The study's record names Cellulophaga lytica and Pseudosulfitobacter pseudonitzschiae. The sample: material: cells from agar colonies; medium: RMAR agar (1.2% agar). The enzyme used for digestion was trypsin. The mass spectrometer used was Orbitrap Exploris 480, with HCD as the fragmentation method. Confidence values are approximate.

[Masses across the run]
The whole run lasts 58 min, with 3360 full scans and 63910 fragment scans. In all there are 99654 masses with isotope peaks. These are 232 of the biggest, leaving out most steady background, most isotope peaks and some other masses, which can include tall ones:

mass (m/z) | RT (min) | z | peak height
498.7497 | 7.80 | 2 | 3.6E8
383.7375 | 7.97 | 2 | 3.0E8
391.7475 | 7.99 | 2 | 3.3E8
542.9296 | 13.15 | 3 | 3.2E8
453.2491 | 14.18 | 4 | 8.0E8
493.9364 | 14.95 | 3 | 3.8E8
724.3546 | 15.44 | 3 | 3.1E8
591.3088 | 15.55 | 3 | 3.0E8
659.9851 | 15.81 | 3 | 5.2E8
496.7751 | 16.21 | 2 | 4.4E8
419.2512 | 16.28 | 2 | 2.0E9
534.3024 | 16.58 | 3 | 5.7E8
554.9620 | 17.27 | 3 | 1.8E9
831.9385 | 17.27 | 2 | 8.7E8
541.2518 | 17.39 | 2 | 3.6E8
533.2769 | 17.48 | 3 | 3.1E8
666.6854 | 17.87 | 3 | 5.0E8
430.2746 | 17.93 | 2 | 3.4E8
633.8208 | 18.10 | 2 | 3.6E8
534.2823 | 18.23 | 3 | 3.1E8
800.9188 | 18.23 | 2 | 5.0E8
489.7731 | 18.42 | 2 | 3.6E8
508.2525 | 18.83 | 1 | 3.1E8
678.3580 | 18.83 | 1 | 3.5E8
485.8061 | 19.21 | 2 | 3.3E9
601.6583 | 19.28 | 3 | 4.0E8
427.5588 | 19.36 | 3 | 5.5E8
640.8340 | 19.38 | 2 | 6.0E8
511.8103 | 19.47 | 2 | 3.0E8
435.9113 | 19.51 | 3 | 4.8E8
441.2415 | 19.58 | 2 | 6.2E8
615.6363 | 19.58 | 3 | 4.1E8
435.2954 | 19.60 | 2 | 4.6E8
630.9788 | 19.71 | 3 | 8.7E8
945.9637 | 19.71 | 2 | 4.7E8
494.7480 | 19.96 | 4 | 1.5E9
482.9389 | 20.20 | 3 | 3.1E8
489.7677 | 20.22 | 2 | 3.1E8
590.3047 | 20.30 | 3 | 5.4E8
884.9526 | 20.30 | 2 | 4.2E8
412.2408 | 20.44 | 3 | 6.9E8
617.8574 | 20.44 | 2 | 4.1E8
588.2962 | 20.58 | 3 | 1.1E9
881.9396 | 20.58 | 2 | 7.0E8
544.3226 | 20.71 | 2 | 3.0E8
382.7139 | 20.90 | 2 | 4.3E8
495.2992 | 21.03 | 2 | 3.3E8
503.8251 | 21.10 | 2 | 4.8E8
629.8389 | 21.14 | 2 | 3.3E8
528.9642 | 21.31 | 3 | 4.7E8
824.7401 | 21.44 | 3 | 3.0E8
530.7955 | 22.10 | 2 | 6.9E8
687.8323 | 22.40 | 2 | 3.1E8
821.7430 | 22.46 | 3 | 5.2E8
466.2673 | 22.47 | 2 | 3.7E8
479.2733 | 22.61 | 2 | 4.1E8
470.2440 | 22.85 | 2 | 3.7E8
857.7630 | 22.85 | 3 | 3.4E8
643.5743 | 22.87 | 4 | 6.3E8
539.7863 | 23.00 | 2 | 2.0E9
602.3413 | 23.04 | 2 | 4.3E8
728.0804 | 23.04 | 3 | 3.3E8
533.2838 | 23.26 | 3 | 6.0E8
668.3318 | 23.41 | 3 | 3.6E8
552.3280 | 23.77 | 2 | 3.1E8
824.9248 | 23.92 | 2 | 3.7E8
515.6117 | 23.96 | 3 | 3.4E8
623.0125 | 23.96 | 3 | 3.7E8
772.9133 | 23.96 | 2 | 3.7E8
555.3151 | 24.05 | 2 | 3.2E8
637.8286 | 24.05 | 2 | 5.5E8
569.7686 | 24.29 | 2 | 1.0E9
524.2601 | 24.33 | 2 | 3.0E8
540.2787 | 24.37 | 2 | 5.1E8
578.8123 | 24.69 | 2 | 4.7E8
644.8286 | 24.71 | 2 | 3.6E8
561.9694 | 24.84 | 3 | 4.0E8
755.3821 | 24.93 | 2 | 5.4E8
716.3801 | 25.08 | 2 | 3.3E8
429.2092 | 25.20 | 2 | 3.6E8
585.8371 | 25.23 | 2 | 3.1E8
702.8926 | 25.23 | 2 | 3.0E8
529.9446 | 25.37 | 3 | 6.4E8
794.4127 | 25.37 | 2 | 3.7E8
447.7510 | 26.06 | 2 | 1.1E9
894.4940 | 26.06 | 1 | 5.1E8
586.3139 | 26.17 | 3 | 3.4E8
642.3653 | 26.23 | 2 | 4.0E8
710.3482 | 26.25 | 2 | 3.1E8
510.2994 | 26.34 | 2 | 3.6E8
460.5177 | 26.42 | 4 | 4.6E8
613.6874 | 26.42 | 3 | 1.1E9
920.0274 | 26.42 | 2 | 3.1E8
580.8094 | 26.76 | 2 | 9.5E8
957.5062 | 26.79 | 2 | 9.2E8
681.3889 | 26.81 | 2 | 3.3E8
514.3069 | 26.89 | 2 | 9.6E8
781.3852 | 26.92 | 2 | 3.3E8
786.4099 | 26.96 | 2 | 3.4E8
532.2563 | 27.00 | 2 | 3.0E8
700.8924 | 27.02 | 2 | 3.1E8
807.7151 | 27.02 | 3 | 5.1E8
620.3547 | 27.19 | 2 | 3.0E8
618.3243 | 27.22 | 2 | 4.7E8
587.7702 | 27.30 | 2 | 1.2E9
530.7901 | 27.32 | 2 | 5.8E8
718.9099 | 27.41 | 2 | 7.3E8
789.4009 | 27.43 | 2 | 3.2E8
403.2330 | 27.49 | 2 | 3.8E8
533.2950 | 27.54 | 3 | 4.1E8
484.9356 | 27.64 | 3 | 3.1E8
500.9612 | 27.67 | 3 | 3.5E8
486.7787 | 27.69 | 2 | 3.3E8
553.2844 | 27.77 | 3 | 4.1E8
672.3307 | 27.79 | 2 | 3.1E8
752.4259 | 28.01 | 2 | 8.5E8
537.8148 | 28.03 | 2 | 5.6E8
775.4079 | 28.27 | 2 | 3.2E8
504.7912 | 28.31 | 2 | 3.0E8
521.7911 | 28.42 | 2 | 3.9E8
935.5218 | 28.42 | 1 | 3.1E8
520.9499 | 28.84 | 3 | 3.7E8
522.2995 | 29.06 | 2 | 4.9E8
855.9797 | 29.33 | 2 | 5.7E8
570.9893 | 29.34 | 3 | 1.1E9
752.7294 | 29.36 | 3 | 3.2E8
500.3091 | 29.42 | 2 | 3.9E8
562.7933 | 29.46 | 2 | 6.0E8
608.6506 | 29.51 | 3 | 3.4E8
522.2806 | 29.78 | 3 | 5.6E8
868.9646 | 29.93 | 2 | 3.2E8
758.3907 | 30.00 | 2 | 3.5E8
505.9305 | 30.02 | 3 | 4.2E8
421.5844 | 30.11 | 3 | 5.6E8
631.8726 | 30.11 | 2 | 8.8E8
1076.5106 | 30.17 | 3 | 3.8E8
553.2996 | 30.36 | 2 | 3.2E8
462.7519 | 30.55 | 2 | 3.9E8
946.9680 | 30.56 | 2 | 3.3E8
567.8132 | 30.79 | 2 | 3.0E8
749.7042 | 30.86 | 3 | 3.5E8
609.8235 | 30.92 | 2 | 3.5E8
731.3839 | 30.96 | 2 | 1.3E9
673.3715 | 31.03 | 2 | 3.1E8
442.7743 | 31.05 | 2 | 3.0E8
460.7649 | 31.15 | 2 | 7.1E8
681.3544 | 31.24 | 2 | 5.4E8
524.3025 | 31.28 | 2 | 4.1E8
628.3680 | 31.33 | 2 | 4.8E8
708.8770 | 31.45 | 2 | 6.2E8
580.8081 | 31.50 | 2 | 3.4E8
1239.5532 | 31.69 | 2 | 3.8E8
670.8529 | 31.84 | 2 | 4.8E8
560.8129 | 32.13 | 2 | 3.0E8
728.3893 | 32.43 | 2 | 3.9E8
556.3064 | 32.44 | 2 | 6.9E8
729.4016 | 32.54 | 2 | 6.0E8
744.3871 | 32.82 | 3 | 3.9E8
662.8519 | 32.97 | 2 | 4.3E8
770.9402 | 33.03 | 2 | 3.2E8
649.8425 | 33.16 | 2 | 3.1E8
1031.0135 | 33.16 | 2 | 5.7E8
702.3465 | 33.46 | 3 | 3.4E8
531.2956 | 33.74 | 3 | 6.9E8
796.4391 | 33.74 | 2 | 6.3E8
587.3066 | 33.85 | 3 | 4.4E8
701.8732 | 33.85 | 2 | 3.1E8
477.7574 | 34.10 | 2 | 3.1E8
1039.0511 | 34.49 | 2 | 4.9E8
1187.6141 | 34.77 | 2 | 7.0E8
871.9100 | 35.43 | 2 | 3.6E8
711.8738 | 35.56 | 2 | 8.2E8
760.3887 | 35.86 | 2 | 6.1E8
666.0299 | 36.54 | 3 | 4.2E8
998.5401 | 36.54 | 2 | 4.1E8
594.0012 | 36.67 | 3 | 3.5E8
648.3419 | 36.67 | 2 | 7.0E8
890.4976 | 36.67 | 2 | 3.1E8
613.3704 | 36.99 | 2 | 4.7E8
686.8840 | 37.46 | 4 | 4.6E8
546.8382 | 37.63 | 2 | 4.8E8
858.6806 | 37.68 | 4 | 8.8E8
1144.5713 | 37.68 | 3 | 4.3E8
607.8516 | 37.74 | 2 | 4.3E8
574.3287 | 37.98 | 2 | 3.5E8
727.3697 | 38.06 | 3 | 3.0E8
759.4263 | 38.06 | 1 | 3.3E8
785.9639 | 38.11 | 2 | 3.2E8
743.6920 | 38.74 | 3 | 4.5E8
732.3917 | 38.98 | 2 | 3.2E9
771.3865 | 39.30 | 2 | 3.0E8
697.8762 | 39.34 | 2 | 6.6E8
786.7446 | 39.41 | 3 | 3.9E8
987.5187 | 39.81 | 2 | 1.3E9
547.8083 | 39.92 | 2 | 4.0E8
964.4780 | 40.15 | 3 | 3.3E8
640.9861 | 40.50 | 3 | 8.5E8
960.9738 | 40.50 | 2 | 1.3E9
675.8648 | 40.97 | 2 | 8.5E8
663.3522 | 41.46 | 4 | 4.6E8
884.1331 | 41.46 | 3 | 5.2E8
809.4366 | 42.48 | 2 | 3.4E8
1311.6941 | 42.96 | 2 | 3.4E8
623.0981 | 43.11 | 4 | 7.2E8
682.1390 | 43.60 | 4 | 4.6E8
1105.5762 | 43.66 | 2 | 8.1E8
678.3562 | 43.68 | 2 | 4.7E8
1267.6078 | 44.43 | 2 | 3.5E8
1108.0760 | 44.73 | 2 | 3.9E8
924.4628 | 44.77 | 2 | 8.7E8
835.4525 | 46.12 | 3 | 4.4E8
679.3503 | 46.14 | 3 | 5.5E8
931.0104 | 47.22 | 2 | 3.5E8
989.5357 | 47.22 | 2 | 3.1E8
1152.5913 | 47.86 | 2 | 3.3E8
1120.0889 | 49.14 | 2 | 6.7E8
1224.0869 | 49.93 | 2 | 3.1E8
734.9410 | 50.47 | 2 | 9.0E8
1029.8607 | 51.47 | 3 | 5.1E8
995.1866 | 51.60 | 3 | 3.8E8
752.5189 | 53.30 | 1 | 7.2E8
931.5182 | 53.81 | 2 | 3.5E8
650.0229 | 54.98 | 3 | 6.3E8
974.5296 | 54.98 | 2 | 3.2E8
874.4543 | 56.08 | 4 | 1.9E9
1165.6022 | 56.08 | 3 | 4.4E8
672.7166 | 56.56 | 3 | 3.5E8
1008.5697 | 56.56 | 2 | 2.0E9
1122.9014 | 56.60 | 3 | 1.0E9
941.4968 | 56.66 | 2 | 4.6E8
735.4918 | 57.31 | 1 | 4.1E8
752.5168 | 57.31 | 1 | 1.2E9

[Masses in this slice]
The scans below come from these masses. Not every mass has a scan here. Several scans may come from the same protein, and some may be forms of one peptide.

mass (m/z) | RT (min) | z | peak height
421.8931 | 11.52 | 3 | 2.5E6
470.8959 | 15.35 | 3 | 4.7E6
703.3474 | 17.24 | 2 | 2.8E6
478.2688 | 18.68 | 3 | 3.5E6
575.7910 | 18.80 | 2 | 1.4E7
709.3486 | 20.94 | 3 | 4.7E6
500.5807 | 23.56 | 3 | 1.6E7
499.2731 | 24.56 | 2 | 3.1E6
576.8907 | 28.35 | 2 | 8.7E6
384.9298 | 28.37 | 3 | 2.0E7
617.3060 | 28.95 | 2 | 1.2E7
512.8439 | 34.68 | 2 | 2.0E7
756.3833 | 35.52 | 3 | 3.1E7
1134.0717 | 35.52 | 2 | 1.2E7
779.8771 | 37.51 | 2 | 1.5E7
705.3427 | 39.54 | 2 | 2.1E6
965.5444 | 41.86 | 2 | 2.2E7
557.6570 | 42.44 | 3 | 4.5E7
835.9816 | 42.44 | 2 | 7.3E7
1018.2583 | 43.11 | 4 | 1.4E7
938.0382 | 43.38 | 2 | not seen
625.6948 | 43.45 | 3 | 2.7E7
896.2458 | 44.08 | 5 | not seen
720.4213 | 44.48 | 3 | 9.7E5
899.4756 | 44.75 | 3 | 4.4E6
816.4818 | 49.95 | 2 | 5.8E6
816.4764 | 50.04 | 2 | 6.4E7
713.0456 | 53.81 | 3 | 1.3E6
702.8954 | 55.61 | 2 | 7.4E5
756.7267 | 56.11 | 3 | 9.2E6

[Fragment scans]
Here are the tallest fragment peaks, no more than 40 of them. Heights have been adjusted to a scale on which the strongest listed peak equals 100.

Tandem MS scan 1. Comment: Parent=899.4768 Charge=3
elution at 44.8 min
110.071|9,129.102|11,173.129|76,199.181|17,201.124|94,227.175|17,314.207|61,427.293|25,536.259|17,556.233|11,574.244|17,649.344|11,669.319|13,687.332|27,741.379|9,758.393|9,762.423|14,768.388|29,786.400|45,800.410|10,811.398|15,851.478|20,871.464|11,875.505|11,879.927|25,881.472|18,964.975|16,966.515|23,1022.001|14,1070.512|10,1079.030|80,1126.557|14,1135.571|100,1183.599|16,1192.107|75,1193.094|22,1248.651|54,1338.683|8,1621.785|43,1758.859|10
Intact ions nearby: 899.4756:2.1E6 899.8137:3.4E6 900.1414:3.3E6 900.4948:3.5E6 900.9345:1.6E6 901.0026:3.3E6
Assignments:
- 110.071: Imm-H
- 173.129: a(2)
- 199.181: internal IL-CO
- 201.124: b(2)
- 227.175: internal IL
- 314.207: b(3)
- 427.293: b(4)
- 762.423: y(6)-H2O
- 800.410: b(16)-H2O^2
- 811.398: y(15)^2
- 851.478: y(7)
- 879.927: y(16)^2
- 964.975: y(18)^2
- 966.515: y(8)
- 1022.001: y(19)^2
- 1070.512: y(20)-NH3^2
- 1079.030: y(20)^2
- 1126.557: y(21)-H2O^2
- 1135.571: y(21)^2
- 1183.599: y(22)-NH3^2
- 1192.107: y(22)^2
- 1248.651: y(23)^2
- 1338.683: y(12)
- 1621.785: y(15)
- 1758.859: y(16)
Match: TVILINNGIHPGESDGIDATMLLFR, very likely
From: Peptidase M14 carboxypeptidase A (Celly_0567, F0RAK9)

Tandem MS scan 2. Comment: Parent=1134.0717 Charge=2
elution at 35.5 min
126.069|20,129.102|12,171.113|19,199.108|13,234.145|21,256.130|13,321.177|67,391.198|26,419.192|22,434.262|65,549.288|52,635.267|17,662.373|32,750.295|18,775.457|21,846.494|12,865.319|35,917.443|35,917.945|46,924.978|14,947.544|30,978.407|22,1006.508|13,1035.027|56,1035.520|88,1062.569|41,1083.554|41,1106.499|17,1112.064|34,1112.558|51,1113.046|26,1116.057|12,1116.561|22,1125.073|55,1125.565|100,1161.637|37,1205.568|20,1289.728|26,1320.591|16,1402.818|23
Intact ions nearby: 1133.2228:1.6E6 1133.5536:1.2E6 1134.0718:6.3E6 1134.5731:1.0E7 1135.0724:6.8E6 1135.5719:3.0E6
Assignments:
- 129.102: y(1)-H2O
- 171.113: a(2)
- 199.108: b(2)
- 234.145: y(2)
- 256.130: b(3)
- 321.177: y(3)
- 391.198: a(4)
- 419.192: b(4)
- 434.262: y(4)
- 549.288: y(5)
- 635.267: b(6)
- 662.373: y(6)
- 750.295: b(7)
- 775.457: y(7)
- 846.494: y(8)
- 865.319: b(8)
- 917.443: b(17)^2
- 917.945: b(17)^2 iso1
- 924.978: y(17)^2
- 947.544: y(9)
- 978.407: b(9)
- 1006.508: y(18)^2
- 1035.027: y(19)^2
- 1035.520: y(19)^2 iso1
- 1062.569: y(10)
- 1083.554: y(20)^2
- 1106.499: b(10)
- 1125.073: parent-H2O^2
- 1125.565: parent-NH3^2
- 1161.637: y(11)
- 1205.568: b(11)
- 1289.728: y(12)
- 1320.591: b(12)
- 1402.818: y(13)
Match: TPGYTDDDLKVDTALLDISSK, near certain
From: UspA domain-containing protein (Celly_1213, F0RG75)

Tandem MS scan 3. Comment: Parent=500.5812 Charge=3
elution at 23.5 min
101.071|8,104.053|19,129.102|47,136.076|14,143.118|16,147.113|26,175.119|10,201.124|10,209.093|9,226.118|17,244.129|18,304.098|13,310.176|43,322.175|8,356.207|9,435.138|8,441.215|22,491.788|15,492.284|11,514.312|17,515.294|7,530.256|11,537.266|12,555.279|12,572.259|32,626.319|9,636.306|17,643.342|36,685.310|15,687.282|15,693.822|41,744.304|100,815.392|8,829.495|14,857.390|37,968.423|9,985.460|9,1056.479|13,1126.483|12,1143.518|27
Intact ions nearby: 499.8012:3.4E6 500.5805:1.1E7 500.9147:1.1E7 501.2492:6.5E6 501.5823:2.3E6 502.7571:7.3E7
Assignments: none
Match: no confident match

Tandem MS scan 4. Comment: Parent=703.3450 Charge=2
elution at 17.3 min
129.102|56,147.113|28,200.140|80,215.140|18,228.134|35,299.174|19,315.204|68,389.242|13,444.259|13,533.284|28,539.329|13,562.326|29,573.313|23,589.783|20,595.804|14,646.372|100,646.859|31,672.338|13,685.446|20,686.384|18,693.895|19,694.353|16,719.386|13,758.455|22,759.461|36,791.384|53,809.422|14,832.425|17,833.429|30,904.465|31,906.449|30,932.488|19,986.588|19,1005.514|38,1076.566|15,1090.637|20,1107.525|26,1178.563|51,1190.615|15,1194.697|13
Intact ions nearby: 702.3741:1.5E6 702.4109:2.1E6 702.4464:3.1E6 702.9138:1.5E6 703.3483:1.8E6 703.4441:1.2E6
Assignments: none
Match: no confident match

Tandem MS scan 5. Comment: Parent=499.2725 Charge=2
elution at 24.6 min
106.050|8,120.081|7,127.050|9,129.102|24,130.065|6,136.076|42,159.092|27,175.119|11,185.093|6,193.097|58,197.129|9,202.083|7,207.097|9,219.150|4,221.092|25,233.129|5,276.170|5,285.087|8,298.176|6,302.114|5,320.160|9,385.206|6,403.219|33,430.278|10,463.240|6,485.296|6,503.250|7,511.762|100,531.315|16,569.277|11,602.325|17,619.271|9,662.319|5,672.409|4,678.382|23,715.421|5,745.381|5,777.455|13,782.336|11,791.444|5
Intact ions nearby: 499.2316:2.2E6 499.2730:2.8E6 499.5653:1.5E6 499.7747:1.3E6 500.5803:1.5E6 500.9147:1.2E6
Assignments:
- 106.050: y(1)
- 120.081: Imm-F
- 136.076: Imm-Y
- 193.097: a(2)
- 197.129: internal PV
- 207.097: y(2)
- 221.092: b(2)
- 276.170: internal FK
- 298.176: internal PVT
- 320.160: b(3)
- 385.206: y(4)-H2O
- 403.219: y(4)
- 531.315: y(5)
- 678.382: y(6)
- 777.455: y(7)
- 791.444: b(7)
Match: GYVFKPVTS, near certain
From: UspA domain-containing protein (Celly_1213, F0RG75)

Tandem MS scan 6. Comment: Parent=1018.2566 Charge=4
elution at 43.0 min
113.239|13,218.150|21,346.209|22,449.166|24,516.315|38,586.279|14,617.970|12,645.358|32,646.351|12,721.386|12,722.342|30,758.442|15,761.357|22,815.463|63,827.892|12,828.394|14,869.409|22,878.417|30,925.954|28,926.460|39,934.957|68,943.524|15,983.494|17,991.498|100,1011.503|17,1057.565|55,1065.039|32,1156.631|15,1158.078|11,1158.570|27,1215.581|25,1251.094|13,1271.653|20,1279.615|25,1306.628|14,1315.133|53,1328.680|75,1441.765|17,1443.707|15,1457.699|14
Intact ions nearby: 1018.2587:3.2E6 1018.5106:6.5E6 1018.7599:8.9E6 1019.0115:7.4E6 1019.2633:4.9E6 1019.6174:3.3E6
Assignments: none
Match: unknown

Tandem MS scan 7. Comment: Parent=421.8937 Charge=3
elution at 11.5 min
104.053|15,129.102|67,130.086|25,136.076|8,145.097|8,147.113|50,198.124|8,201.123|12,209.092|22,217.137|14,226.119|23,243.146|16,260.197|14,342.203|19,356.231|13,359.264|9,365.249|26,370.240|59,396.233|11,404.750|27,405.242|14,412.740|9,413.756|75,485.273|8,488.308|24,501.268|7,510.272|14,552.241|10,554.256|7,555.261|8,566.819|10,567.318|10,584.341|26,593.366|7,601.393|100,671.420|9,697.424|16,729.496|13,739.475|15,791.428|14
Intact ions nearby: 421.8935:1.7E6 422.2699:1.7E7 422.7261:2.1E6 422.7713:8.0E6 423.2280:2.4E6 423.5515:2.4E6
Assignments:
- 104.053: Imm-M
- 129.102: y(1)-H2O
- 130.086: y(1)-NH3
- 147.113: y(1)
- 217.137: a(2)
- 501.268: y(9)-H2O^2
- 510.272: y(9)^2
- 566.819: y(10)^2
- 567.318: y(10)^2 iso1
- 791.428: y(7)
Match: MIDISEKDGKK, very likely
From: Peptidase M14 carboxypeptidase A (Celly_0567, F0RAK9)
Probably mixed in: NKIEVIK/2 at m/z 422.27, with b(2) 243.146, y(2) 260.197, b(3) 356.231, y(3) 359.264, b(4) 485.273, y(4) 488.308, b(5) 584.341, y(5) 601.393, b(6) 697.424

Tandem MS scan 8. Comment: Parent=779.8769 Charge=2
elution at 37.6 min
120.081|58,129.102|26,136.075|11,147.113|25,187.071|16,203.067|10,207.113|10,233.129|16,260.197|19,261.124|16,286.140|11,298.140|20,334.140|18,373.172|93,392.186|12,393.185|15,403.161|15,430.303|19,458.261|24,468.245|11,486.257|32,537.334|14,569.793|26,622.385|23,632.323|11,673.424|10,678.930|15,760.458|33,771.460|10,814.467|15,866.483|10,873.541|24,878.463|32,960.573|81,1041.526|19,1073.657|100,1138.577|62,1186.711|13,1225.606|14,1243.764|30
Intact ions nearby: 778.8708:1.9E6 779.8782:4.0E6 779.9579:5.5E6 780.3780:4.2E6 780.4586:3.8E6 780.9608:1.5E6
Assignments:
- 120.081: Imm-F
- 129.102: y(1)-H2O
- 136.075: Imm-Y
- 147.113: y(1)
- 187.071: b(2)
- 286.140: internal DVA
- 334.140: b(3)
- 403.161: b(4)-H2O
- 486.257: y(5)-NH3
- 569.793: y(10)^2
- 632.323: y(6)
- 878.463: y(8)
- 1041.526: y(9)
- 1138.577: y(10)
- 1225.606: y(11)
Match: EGFSPYVFEDVAAK, near certain
From: Peptidase M14 carboxypeptidase A (Celly_0567, F0RAK9)
Probably mixed in: DSLGILSLSKDGILK/2 at m/z 779.96, with b(2) 203.067, y(2) 260.197, b(4) 373.172, y(4) 430.303, y(6) 673.424, y(7) 760.458, y(8) 873.541, y(9) 960.573, y(10) 1073.657, y(12) 1243.764

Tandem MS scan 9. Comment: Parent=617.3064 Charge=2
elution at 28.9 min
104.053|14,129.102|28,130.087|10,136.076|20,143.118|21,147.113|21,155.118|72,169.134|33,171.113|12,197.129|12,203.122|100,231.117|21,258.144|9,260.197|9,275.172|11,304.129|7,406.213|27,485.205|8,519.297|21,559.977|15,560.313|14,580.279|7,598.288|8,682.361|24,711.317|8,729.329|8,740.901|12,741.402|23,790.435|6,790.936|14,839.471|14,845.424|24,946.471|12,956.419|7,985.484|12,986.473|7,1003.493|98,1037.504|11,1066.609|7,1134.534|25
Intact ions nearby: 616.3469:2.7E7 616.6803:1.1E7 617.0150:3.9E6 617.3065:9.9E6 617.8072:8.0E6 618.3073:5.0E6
Assignments:
- 104.053: Imm-M
- 129.102: y(1)-H2O
- 130.087: y(1)-NH3
- 136.076: Imm-Y
- 147.113: y(1)
- 203.122: a(2)
- 231.117: b(2)
- 258.144: y(2)-NH3
- 275.172: y(2)
- 406.213: y(3)
- 485.205: internal GTYY
- 519.297: y(4)
- 682.361: y(5)
- 845.424: y(6)
- 946.471: y(7)
- 985.484: y(8)-H2O
- 986.473: y(8)-NH3
- 1003.493: y(8)
- 1134.534: y(9)
Match: VMGTYYLMQK, near certain
From: Peptidase M14 carboxypeptidase A (Celly_0567, F0RAK9)

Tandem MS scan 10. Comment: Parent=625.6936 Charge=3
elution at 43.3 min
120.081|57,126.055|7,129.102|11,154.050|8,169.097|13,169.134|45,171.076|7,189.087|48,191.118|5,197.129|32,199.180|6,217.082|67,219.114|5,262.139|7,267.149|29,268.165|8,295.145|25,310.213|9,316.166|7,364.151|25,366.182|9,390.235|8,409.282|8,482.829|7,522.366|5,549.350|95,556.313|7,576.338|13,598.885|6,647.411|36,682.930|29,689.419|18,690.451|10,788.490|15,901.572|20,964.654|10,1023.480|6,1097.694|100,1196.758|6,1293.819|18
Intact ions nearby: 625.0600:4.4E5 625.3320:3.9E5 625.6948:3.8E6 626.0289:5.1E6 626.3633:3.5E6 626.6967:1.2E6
Assignments:
- 120.081: Imm-F
- 169.097: internal AP
- 169.134: internal PV-CO
- 189.087: a(2)
- 191.118: internal FA-CO
- 197.129: internal PV
- 217.082: b(2)
- 219.114: internal FA
- 262.139: y(2)
- 267.149: internal FF-CO
- 268.165: internal APV
- 295.145: internal FF
- 310.213: internal PVL
- 316.166: internal FAP
- 364.151: b(3)
- 366.182: internal FFA
- 390.235: y(3)
- 409.282: internal VPVL
- 522.366: internal PVLVL
- 549.350: y(10)^2
- 576.338: y(5)
- 598.885: y(11)^2
- 647.411: y(12)^2
- 682.930: y(13)^2
- 689.419: y(6)
- 788.490: y(7)
- 901.572: y(8)
- 1097.694: y(10)
- 1196.758: y(11)
- 1293.819: y(12)
Match: SEFFAPVPVLVLSVKKD, near certain
From: UspA domain-containing protein (Celly_1213, F0RG75)

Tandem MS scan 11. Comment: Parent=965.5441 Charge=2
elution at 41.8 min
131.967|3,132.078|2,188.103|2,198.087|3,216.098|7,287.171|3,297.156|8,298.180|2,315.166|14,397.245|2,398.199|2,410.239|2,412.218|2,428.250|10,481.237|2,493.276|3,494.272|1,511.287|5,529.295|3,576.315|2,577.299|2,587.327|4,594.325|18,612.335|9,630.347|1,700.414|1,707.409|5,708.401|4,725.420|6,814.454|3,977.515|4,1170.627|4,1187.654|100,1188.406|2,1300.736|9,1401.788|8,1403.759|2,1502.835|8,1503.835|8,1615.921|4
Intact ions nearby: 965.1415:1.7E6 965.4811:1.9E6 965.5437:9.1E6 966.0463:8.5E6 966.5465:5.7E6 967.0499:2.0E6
Assignments:
- 188.103: a(2)
- 198.087: b(2)-H2O
- 216.098: b(2)
- 287.171: a(3)
- 297.156: b(3)-H2O
- 315.166: b(3)
- 410.239: b(4)-H2O
- 428.250: b(4)
- 511.287: b(5)-H2O
- 529.295: b(5)
- 587.327: y(6)
- 594.325: y(11)^2
- 612.335: b(6)-H2O
- 630.347: b(6)
- 700.414: y(7)
- 725.420: b(7)-H2O
- 814.454: y(8)
- 977.515: y(9)
- 1170.627: y(11)-NH3
- 1187.654: y(11)
- 1300.736: y(12)
- 1401.788: y(13)
- 1502.835: y(14)
- 1503.835: y(14) iso1
- 1615.921: y(15)
Match: NTVLTTIPIYNIGGALNR, near certain
From: Peptidase M14 carboxypeptidase A (Celly_0567, F0RAK9)

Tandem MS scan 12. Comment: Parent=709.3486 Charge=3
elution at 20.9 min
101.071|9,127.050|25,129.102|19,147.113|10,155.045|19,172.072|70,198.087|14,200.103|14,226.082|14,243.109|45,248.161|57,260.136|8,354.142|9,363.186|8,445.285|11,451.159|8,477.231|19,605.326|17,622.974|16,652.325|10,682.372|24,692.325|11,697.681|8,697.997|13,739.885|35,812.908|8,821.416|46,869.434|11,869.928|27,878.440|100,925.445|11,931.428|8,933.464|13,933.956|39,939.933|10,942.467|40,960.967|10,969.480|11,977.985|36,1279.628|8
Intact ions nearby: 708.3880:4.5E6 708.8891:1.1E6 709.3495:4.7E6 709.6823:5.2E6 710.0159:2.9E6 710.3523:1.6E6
Assignments:
- 101.071: Imm-Q
- 129.102: y(1)-H2O
- 147.113: y(1)
- 155.045: b(2)-NH3
- 172.072: b(2)
- 200.103: internal AQ
- 226.082: b(3)-NH3
- 243.109: b(3)
- 248.161: y(2)
- 354.142: b(4)-NH3
- 363.186: y(3)
- 477.231: y(4)
- 605.326: y(5)
- 652.325: y(16)^3
- 682.372: y(11)^2
- 739.885: y(12)^2
- 812.908: y(13)-NH3^2
- 821.416: y(13)^2
- 869.434: y(14)-H2O^2
- 869.928: y(14)-NH3^2
- 878.440: y(14)^2
- 931.428: b(16)-NH3^2
- 933.464: y(15)-H2O^2
- 933.956: y(15)-NH3^2
- 939.933: b(16)^2
- 942.467: y(15)^2
- 969.480: y(16)-NH3^2
- 977.985: y(16)^2
Match: GNAQNYDLNRDFIKNDTK, near certain
From: Peptidase M14 carboxypeptidase A (Celly_0567, F0RAK9)

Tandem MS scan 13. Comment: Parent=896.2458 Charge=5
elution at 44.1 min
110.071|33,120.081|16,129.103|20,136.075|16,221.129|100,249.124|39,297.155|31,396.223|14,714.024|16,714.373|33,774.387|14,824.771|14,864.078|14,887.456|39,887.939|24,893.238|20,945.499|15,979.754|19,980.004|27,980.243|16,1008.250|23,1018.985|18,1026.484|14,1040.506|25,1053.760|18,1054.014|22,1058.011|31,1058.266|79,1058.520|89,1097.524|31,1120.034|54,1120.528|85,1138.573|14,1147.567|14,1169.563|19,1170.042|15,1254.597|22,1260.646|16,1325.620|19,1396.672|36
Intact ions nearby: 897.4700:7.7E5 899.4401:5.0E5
Assignments:
- 110.071: Imm-H
- 120.081: Imm-F
- 129.103: y(1)-H2O
- 136.075: Imm-Y
- 221.129: a(2)
- 249.124: b(2)
- 714.024: b(18)^3
- 774.387: y(6)
- 887.456: y(7)
- 1018.985: y(17)^2
- 1026.484: y(26)^3
- 1120.034: y(19)^2
- 1120.528: y(19)^2 iso1
- 1169.563: y(20)^2
Match: TFAEIFHLTKPDIFIDNHVSN[Deamidated]GADYQYTLTHLFTQHNK, toss-up
From: Peptidase M14 carboxypeptidase A (Celly_0567, F0RAK9), if the peptide is right

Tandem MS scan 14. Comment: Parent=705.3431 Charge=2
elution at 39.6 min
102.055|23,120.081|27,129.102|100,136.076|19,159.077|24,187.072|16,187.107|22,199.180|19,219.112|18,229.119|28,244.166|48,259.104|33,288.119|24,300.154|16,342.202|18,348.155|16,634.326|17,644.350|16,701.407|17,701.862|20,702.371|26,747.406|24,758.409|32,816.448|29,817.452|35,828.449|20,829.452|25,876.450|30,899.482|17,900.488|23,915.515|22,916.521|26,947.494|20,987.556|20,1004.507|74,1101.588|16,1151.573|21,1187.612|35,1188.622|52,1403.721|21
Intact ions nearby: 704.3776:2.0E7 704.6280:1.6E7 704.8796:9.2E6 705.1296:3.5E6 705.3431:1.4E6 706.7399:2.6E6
Assignments:
- 102.055: Imm-E
- 120.081: Imm-F
- 129.102: y(1)-H2O
- 259.104: b(3)
- 634.326: y(5)
- 747.406: y(6)
- 876.450: y(7)
- 947.494: y(8)
- 1004.507: y(9)
- 1151.573: y(10)
Match: SGNFGAEIENLMK, near certain
From: Peptidase M28 (Celly_0849, F0RCZ4)
Probably mixed in: LKIDETGAATGEIIDVSNAVDDLTKPK/4 at m/z 704.13, with y(2) 244.166, y(7) 816.448, b(8) 828.449, b(9) 899.482, y(8) 915.515

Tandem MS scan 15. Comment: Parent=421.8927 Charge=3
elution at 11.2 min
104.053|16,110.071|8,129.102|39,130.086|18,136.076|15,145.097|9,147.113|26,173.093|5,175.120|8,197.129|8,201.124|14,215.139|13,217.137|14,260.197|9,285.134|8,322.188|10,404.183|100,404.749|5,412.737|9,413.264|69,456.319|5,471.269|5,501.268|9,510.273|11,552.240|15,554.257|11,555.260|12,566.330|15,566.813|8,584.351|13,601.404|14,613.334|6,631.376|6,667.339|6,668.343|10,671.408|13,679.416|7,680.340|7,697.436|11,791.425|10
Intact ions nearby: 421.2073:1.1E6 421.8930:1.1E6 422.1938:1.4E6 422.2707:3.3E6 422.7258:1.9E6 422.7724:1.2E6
The same precursor as scan 7 and at about the same time. Shared peaks include scan 7's y(1), y(7), y(9)^2 and y(10)^2.
Assignments:
- 104.053: Imm-M
- 129.102: y(1)-H2O
- 130.086: y(1)-NH3
- 147.113: y(1)
- 217.137: a(2)
- 501.268: y(9)-H2O^2
- 510.273: y(9)^2
- 566.813: y(10)^2
- 791.425: y(7)
Match: MIDISEKDGKK, very likely
From: Peptidase M14 carboxypeptidase A (Celly_0567, F0RAK9)

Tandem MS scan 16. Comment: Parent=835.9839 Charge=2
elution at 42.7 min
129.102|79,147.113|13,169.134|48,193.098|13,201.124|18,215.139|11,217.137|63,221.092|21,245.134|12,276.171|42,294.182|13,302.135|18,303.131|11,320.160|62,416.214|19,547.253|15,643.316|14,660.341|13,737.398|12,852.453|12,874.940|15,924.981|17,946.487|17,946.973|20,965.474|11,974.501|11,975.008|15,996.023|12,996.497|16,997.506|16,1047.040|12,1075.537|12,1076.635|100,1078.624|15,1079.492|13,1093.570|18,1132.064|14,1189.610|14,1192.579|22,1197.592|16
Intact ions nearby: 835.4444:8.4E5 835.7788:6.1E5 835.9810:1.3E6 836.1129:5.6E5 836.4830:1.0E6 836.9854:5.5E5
Compared with scan 5, the neutral mass is about 673.42 Da heavier. Shared peaks include that scan's b(2) and b(3). Moved by the same mass: scan 5's y(4) to 1076.635 (y(10) here).
Assignments:
- 129.102: y(1)-H2O
- 147.113: y(1)
- 193.098: a(2)
- 221.092: b(2)
- 276.171: y(2)-H2O
- 294.182: y(2)
- 320.160: b(3)
- 1076.635: y(10)
Match: GYVFKPVTSILTAFK, very likely
From: UspA domain-containing protein (Celly_1213, F0RG75)

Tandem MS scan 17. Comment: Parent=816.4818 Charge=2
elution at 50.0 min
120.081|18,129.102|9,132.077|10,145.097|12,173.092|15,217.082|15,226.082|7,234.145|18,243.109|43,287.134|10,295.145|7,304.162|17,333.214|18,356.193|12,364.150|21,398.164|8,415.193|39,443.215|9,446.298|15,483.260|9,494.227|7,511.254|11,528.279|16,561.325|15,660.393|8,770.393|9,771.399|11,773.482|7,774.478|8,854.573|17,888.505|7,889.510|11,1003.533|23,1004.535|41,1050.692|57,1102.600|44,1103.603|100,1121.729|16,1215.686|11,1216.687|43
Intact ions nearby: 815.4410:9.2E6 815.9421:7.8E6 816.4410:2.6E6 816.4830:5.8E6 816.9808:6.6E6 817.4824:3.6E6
Relative to scan 10, the neutral mass is about 243.11 Da lighter. Shared peaks include scan 10's b(2) and b(3). Shifted by that mass: that scan's y(6) to 446.298 (y(4) here), y(10) to 854.573 (y(8) here), y(12) to 1050.692 (y(10) here).
Assignments:
- 120.081: Imm-F
- 129.102: y(1)-H2O
- 217.082: b(2)
- 333.214: y(3)
- 364.150: b(3)
- 446.298: y(4)
- 854.573: y(8)
- 1050.692: y(10)
- 1121.729: y(11)
Match: SEFFAPVPVLVLSVK, very likely
From: UspA domain-containing protein (Celly_1213, F0RG75)
Probably mixed in: TANQIVDDLVDIVSK/2 at m/z 815.44, with b(2) 173.092, y(2) 234.145, b(3) 287.134, b(4) 415.193, b(5) 528.279, y(5) 561.325, y(6) 660.393, y(7) 773.482, y(8) 888.505, y(9) 1003.533, y(10) 1102.600, y(11) 1215.686

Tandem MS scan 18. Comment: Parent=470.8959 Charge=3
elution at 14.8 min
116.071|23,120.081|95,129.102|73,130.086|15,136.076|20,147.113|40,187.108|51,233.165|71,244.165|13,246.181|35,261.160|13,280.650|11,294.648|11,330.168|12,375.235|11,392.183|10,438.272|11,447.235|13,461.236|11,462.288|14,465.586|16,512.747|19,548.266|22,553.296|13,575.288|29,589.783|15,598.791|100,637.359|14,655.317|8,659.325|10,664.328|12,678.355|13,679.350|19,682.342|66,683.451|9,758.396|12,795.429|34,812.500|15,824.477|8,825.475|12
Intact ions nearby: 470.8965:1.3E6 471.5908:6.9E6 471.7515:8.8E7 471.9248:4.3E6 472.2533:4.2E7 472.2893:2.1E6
Assignments:
- 120.081: Imm-F
- 136.076: Imm-Y
- 589.783: y(10)-NH3^2
- 655.317: y(11)^2
Match: TNQNGPKEYGFR, toss-up
From: Peptidase M14 carboxypeptidase A (Celly_0567, F0RAK9), if the peptide is right
Probably mixed in: FLEDYKK/2 at m/z 471.75, with y(1) 147.113, b(2) 261.160, y(3) 438.272, y(4) 553.296, y(5) 682.342, y(6) 795.429

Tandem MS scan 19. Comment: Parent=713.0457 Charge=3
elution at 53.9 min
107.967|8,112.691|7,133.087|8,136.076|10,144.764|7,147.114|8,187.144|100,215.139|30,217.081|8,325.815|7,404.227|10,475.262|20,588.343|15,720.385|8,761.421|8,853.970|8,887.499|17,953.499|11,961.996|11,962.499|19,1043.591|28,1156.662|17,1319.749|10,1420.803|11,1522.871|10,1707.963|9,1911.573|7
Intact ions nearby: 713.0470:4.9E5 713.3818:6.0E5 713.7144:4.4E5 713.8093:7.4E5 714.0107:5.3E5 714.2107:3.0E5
Assignments:
- 136.076: Imm-Y
- 147.114: y(1)
- 187.144: a(2)
- 215.139: b(2)
- 217.081: internal SE
- 761.421: y(13)^2
- 853.970: y(15)^2
- 887.499: y(7)
- 953.499: y(17)-NH3^2
- 961.996: y(17)^2
- 962.499: y(17)^2 iso1
- 1043.591: y(9)
- 1156.662: y(10)
- 1319.749: y(11)
- 1420.803: y(12)
Match: TLSENATTYLGVLEHFLTK, near certain
From: UspA domain-containing protein (Celly_1213, F0RG75)

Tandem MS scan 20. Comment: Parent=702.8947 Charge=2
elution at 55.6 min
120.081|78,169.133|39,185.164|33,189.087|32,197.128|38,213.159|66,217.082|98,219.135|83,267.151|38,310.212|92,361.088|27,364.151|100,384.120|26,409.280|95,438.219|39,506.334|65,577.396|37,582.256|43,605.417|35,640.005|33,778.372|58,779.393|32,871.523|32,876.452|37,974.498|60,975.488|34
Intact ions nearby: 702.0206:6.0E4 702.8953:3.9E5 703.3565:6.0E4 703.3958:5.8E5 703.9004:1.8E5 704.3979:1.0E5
Relative to scan 10, this peptide measures about 470.28 Da lighter. Recurring here: that scan's b(2) and b(3). Moved by the same mass: that scan's y(6) to 219.135 (y(2) here).
Assignments:
- 120.081: Imm-F
- 169.133: internal PV-CO
- 185.164: internal VL-CO
- 189.087: a(2)
- 197.128: internal PV
- 213.159: internal VL
- 217.082: b(2)
- 219.135: y(2)
- 310.212: internal PVL
- 364.151: b(3)
- 409.280: internal VPVL
- 506.334: internal PVPVL
- 582.256: b(5)
- 778.372: b(7)
- 974.498: b(9)
Match: SEFFAPVPVLVLS, near certain
From: UspA domain-containing protein (Celly_1213, F0RG75)

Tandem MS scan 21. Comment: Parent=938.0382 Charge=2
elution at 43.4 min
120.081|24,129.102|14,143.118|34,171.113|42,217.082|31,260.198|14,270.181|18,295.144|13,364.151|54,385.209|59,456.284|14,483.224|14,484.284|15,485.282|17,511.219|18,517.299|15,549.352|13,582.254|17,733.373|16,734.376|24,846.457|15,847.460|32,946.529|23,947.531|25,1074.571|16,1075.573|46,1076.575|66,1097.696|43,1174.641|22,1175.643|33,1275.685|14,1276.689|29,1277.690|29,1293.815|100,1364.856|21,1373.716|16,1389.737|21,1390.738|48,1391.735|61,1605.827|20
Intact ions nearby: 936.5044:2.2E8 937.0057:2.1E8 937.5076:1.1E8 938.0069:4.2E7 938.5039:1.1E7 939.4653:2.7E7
The same neutral mass as scan 10, at another charge and at about the same time. Recurring here: that scan's b(2), b(3), y(10), y(10)^2 and y(12).
Assignments:
- 120.081: Imm-F
- 217.082: b(2)
- 364.151: b(3)
- 483.224: a(4)
- 511.219: b(4)
- 549.352: y(10)^2
- 582.254: b(5)
- 1097.696: y(10)
- 1293.815: y(12)
- 1364.856: y(13)
Match: SEFFAPVPVLVLSVKKD, very likely
From: UspA domain-containing protein (Celly_1213, F0RG75)
Probably mixed in: GLVDVNTVEVLTDAADIK/2 at m/z 936.50, with b(2) 171.113, y(2) 260.198, b(3) 270.181, b(4) 385.209, y(5) 517.299, y(7) 733.373, y(8) 846.457, y(10) 1074.571

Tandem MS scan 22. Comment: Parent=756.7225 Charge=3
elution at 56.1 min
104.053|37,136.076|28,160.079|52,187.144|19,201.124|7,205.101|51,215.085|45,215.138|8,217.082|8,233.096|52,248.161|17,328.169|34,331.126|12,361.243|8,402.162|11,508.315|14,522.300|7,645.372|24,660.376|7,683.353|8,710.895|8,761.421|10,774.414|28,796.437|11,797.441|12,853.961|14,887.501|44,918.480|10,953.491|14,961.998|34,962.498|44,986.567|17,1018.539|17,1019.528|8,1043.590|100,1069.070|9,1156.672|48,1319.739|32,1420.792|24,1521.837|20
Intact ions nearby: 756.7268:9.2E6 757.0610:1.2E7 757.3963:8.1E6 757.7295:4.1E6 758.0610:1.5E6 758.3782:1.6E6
Compared with scan 19, the neutral mass is about 131.03 Da heavier. Recurring here: scan 19's y(7), y(9), y(10), y(11), y(12), y(13)^2, y(15)^2 and y(17)^2.
Assignments:
- 104.053: Imm-M
- 136.076: Imm-Y
- 187.144: internal TL-CO
- 201.124: internal LS
- 205.101: a(2)
- 215.085: b(2)-H2O
- 215.138: internal TL
- 217.082: internal SE
- 233.096: b(2)
- 248.161: y(2)
- 328.169: b(3)-H2O
- 331.126: internal SEN
- 361.243: y(3)
- 402.162: internal SENA
- 508.315: y(4)
- 522.300: y(9)^2
- 645.372: y(5)
- 660.376: y(11)^2
- 710.895: y(12)^2
- 761.421: y(13)^2
- 774.414: y(6)
- 853.961: y(15)^2
- 887.501: y(7)
- 918.480: y(16)^2
- 953.491: y(17)-NH3^2
- 961.998: y(17)^2
- 962.498: y(17)^2 iso1
- 986.567: y(8)
- 1018.539: y(18)^2
- 1043.590: y(9)
- 1069.070: y(19)^2
- 1156.672: y(10)
- 1319.739: y(11)
- 1420.792: y(12)
- 1521.837: y(13)
Match: MTLSENATTYLGVLEHFLTK, very likely
From: UspA domain-containing protein (Celly_1213, F0RG75)

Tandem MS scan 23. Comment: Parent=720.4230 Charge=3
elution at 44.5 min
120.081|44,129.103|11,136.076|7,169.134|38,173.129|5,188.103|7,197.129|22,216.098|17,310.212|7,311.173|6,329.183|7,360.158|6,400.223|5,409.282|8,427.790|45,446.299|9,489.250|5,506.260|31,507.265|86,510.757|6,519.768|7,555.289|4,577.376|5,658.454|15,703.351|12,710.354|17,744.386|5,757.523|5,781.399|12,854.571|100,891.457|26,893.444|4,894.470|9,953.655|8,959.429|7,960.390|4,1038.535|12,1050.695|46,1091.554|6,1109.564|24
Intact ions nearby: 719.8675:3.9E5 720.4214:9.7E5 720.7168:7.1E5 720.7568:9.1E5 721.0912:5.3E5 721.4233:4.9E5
Relative to scan 17, the neutral mass is about 527.30 Da heavier. Recurring here: scan 17's y(4), y(8) and y(10). Shifted by that mass: scan 17's b(2) to 744.386 (b(7) here), b(3) to 891.457 (b(8) here).
Assignments:
- 120.081: Imm-F
- 129.103: y(1)-H2O
- 169.134: internal PV-CO
- 188.103: a(2)
- 197.129: internal PV
- 216.098: b(2)
- 310.212: internal PVL
- 311.173: b(3)-H2O
- 329.183: b(3)
- 400.223: b(4)
- 409.282: internal VPVL
- 427.790: y(8)^2
- 446.299: y(4)
- 510.757: b(9)-H2O^2
- 519.768: b(9)^2
- 555.289: b(10)^2
- 658.454: y(6)
- 744.386: b(7)
- 757.523: y(7)
- 854.571: y(8)
- 891.457: b(8)
- 953.655: y(9)
- 1038.535: b(9)
- 1050.695: y(10)
- 1091.554: b(10)-H2O
- 1109.564: b(10)
Match: NTIAKSEFFAPVPVLVLSVK, near certain
From: UspA domain-containing protein (Celly_1213, F0RG75)

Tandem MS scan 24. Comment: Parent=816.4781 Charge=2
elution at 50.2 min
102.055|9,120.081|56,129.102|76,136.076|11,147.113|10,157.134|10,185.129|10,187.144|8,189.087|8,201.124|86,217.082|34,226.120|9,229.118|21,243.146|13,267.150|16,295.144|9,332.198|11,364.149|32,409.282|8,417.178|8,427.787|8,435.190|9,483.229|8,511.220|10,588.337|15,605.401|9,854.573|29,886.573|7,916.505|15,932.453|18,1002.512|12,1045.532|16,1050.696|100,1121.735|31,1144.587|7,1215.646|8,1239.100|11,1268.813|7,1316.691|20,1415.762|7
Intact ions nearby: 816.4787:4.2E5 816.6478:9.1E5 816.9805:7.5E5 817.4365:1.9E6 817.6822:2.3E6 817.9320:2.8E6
The same precursor as scan 17 and at about the same time. Shared peaks include scan 17's b(2), b(3), y(8), y(10) and y(11).
Assignments:
- 102.055: Imm-E
- 120.081: Imm-F
- 129.102: y(1)-H2O
- 147.113: y(1)
- 189.087: a(2)
- 201.124: internal LS
- 217.082: b(2)
- 267.150: internal FF-CO
- 295.144: internal FF
- 364.149: b(3)
- 409.282: internal VPVL
- 427.787: y(8)^2
- 511.220: b(4)
- 605.401: internal PVPVLV
- 854.573: y(8)
- 1050.696: y(10)
- 1121.735: y(11)
- 1268.813: y(12)
Match: SEFFAPVPVLVLSVK, very likely
From: UspA domain-containing protein (Celly_1213, F0RG75)

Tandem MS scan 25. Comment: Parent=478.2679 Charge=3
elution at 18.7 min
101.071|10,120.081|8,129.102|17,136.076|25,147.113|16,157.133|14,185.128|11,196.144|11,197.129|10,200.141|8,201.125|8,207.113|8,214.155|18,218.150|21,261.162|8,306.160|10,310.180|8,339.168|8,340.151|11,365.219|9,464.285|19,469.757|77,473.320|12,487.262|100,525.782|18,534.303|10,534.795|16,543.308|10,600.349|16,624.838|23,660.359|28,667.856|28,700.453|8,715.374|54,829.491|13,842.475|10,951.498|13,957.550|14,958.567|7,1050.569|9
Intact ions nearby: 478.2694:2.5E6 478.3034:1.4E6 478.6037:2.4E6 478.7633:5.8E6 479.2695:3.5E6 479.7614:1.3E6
Assignments:
- 101.071: Imm-Q
- 129.102: y(1)-H2O
- 136.076: Imm-Y
- 147.113: y(1)
- 157.133: a(2)
- 185.128: b(2)
- 200.141: y(3)-NH3^2
- 473.320: y(4)
- 534.303: y(9)-H2O^2
- 534.795: y(9)-NH3^2
- 543.308: y(9)^2
- 624.838: y(10)^2
- 660.359: y(11)^2
- 700.453: y(6)
- 829.491: y(7)
- 957.550: y(8)
Match: IAYQQENLGLRK, near certain
From: Polysaccharide deacetylase Est4B (Celly_2627, F0R9U9)

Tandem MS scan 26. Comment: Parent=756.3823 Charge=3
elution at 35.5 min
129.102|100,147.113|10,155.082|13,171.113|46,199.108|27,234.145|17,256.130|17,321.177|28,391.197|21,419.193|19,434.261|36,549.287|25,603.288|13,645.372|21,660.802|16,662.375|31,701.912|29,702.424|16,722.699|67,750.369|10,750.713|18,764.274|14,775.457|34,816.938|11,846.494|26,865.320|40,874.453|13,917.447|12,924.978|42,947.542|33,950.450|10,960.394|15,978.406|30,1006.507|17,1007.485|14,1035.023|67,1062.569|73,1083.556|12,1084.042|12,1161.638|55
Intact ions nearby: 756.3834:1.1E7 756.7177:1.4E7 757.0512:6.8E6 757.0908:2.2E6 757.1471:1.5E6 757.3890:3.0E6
The same neutral mass as scan 2, at another charge and at about the same time. Recurring here: that scan's y(7), y(8), y(9), y(10), y(11), y(17)^2, y(18)^2 and y(19)^2.
Assignments:
- 129.102: y(1)-H2O
- 147.113: y(1)
- 155.082: internal PG
- 171.113: a(2)
- 199.108: b(2)
- 234.145: y(2)
- 256.130: b(3)
- 321.177: y(3)
- 391.197: a(4)
- 419.193: b(4)
- 434.261: y(4)
- 549.287: y(5)
- 603.288: b(11)^2
- 645.372: y(12)^2
- 660.802: b(12)^2
- 662.375: y(6)
- 701.912: y(13)^2
- 722.699: y(20)^3
- 750.713: parent-NH3^3
- 775.457: y(7)
- 816.938: y(15)^2
- 846.494: y(8)
- 865.320: b(8)
- 874.453: y(16)^2
- 917.447: b(17)^2
- 924.978: y(17)^2
- 947.542: y(9)
- 960.394: b(9)-H2O
- 978.406: b(9)
- 1006.507: y(18)^2
- 1035.023: y(19)^2
- 1062.569: y(10)
- 1161.638: y(11)
Match: TPGYTDDDLKVDTALLDISSK, near certain
From: UspA domain-containing protein (Celly_1213, F0RG75)

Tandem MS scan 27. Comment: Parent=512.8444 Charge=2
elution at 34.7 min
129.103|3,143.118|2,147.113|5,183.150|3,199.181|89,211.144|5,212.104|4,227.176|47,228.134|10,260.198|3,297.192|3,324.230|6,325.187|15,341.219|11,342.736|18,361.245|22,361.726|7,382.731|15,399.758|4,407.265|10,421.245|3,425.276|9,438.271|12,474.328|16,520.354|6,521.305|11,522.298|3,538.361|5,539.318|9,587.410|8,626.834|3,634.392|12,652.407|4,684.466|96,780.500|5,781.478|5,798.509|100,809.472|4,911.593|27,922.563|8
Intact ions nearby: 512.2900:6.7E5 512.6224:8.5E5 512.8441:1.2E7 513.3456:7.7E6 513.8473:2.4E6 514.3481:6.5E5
Assignments:
- 129.103: y(1)-H2O
- 147.113: y(1)
- 183.150: internal PL-CO
- 199.181: a(2)
- 211.144: internal PL
- 212.104: internal NP
- 227.176: b(2)
- 228.134: internal LN
- 260.198: y(2)
- 324.230: internal PLI
- 325.187: internal LNP
- 341.219: b(3)
- 342.736: y(6)^2
- 361.245: y(3)
- 399.758: y(7)^2
- 421.245: b(4)-NH3
- 425.276: internal PLIT
- 438.271: b(4)
- 474.328: y(4)
- 538.361: internal PLITI
- 587.410: y(5)
- 684.466: y(6)
- 780.500: y(7)-H2O
- 781.478: y(7)-NH3
- 798.509: y(7)
- 911.593: y(8)
Match: ILNPLITIK, near certain
From: UspA domain-containing protein (Celly_1213, F0RG75)

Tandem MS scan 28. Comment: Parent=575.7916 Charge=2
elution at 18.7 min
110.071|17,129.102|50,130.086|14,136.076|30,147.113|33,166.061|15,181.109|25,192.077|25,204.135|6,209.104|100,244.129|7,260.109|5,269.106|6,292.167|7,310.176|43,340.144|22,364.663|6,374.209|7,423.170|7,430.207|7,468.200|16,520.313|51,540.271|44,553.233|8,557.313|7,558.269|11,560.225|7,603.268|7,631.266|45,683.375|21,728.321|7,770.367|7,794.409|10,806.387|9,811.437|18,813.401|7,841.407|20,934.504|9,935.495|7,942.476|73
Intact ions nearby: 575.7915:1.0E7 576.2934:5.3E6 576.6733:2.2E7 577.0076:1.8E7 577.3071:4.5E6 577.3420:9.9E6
Assignments:
- 110.071: Imm-H
- 129.102: y(1)-H2O
- 130.086: y(1)-NH3
- 136.076: Imm-Y
- 147.113: y(1)
- 181.109: a(2)
- 209.104: b(2)
- 260.109: internal MQ
- 269.106: internal HM
- 292.167: y(2)-H2O
- 310.176: y(2)
- 340.144: b(3)
- 364.663: b(6)^2
- 374.209: internal YPI
- 423.170: internal MQY
- 468.200: b(4)
- 520.313: y(4)
- 540.271: y(8)^2
- 603.268: a(5)
- 631.266: b(5)
- 683.375: y(5)
- 728.321: b(6)
- 794.409: y(6)-NH3
- 811.437: y(6)
- 841.407: b(7)
- 942.476: y(7)
Match: AHMQYPIYK, near certain
From: Peptidase M14 carboxypeptidase A (Celly_0567, F0RAK9)

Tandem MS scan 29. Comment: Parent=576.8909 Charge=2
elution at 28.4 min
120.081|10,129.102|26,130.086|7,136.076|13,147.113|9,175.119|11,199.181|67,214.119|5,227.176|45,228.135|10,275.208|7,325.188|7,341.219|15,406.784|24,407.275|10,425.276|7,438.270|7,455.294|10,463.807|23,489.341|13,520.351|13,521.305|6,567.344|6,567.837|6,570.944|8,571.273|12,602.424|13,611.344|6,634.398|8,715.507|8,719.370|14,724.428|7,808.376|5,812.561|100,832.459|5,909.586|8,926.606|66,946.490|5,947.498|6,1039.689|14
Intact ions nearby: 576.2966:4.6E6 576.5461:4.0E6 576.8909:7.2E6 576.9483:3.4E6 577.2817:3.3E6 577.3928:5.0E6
Compared with scan 27, the neutral mass is about 128.09 Da heavier. The peaks in common include that scan's b(2), b(3), b(4) and y(1). Shifted by that mass, divided by the ion's charge: scan 27's y(3) to 489.341 (y(4) here), y(4) to 602.424 (y(5) here), y(5) to 715.507 (y(6) here), y(6) to 812.561 (y(7) here), y(6)^2 to 406.784 (y(7)^2 here).
Assignments:
- 129.102: y(1)-H2O
- 130.086: y(1)-NH3
- 147.113: y(1)
- 199.181: a(2)
- 227.176: b(2)
- 228.135: internal LN
- 275.208: y(2)
- 325.188: internal LNP
- 341.219: b(3)
- 406.784: y(7)^2
- 425.276: internal PLIT
- 438.270: b(4)
- 455.294: y(8)-NH3^2
- 463.807: y(8)^2
- 489.341: y(4)
- 520.351: y(9)^2
- 602.424: y(5)
- 715.507: y(6)
- 812.561: y(7)
- 909.586: y(8)-NH3
- 926.606: y(8)
- 1039.689: y(9)
Match: ILNPLITIKK, near certain
From: UspA domain-containing protein (Celly_1213, F0RG75)

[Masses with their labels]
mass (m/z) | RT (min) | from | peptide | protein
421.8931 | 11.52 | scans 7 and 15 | MIDISEKDGKK | Peptidase M14 carboxypeptidase A (F0RAK9)
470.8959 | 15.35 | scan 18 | TNQNGPKEYGFR (uncertain) | Peptidase M14 carboxypeptidase A (F0RAK9), if the peptide is right
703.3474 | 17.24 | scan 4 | unknown | -
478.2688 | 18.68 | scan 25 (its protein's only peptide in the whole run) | IAYQQENLGLRK | Polysaccharide deacetylase Est4B (F0R9U9) (rests on one peptide)
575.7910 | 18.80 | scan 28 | AHMQYPIYK | Peptidase M14 carboxypeptidase A (F0RAK9)
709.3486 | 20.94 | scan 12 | GNAQNYDLNRDFIKNDTK | Peptidase M14 carboxypeptidase A (F0RAK9)
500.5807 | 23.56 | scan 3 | unknown | -
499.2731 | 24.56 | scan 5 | GYVFKPVTS | UspA domain-containing protein (F0RG75)
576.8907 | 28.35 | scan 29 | ILNPLITIKK | UspA domain-containing protein (F0RG75)
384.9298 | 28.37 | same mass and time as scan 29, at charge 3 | ILNPLITIKK | UspA domain-containing protein (F0RG75)
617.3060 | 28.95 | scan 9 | VMGTYYLMQK | Peptidase M14 carboxypeptidase A (F0RAK9)
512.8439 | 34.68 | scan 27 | ILNPLITIK | UspA domain-containing protein (F0RG75)
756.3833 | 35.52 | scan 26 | TPGYTDDDLKVDTALLDISSK | UspA domain-containing protein (F0RG75)
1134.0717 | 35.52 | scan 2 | TPGYTDDDLKVDTALLDISSK | UspA domain-containing protein (F0RG75)
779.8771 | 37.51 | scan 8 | EGFSPYVFEDVAAK | Peptidase M14 carboxypeptidase A (F0RAK9)
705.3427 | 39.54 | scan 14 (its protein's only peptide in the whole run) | SGNFGAEIENLMK | Peptidase M28 (F0RCZ4) (rests on one peptide)
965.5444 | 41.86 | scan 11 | NTVLTTIPIYNIGGALNR | Peptidase M14 carboxypeptidase A (F0RAK9)
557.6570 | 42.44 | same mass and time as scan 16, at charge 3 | GYVFKPVTSILTAFK | UspA domain-containing protein (F0RG75)
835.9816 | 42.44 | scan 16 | GYVFKPVTSILTAFK | UspA domain-containing protein (F0RG75)
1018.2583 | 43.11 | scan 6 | unknown | -
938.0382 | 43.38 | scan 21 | SEFFAPVPVLVLSVKKD | UspA domain-containing protein (F0RG75)
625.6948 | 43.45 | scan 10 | SEFFAPVPVLVLSVKKD | UspA domain-containing protein (F0RG75)
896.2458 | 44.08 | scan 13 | TFAEIFHLTKPDIFIDNHVSN[Deamidated]GADYQYTLTHLFTQHNK (uncertain) | Peptidase M14 carboxypeptidase A (F0RAK9), if the peptide is right
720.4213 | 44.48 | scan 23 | NTIAKSEFFAPVPVLVLSVK | UspA domain-containing protein (F0RG75)
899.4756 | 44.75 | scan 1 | TVILINNGIHPGESDGIDATMLLFR | Peptidase M14 carboxypeptidase A (F0RAK9)
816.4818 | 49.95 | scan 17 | SEFFAPVPVLVLSVK | UspA domain-containing protein (F0RG75)
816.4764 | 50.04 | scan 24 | SEFFAPVPVLVLSVK | UspA domain-containing protein (F0RG75)
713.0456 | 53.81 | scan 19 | TLSENATTYLGVLEHFLTK | UspA domain-containing protein (F0RG75)
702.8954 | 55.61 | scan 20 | SEFFAPVPVLVLS | UspA domain-containing protein (F0RG75)
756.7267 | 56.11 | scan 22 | MTLSENATTYLGVLEHFLTK | UspA domain-containing protein (F0RG75)

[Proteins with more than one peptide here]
- Scans 1, 7, 8, 9, 11, 12, 15 and 28: 7 peptides of Peptidase M14 carboxypeptidase A (Celly_0567, F0RAK9). These scans cover residues 93-117, 129-146, 164-181, 301-321, 512-525 and 568-576 of its 581 residues. Scans 13 and 18 may belong here too.
- Scans 2, 5, 10, 16, 17, 19, 20, 21, 22, 23, 24, 26, 27 and 29: 11 peptides of UspA domain-containing protein (Celly_1213, F0RG75). These scans cover residues 139-153, 162-171, 184-224 and 246-267 of its 267 residues.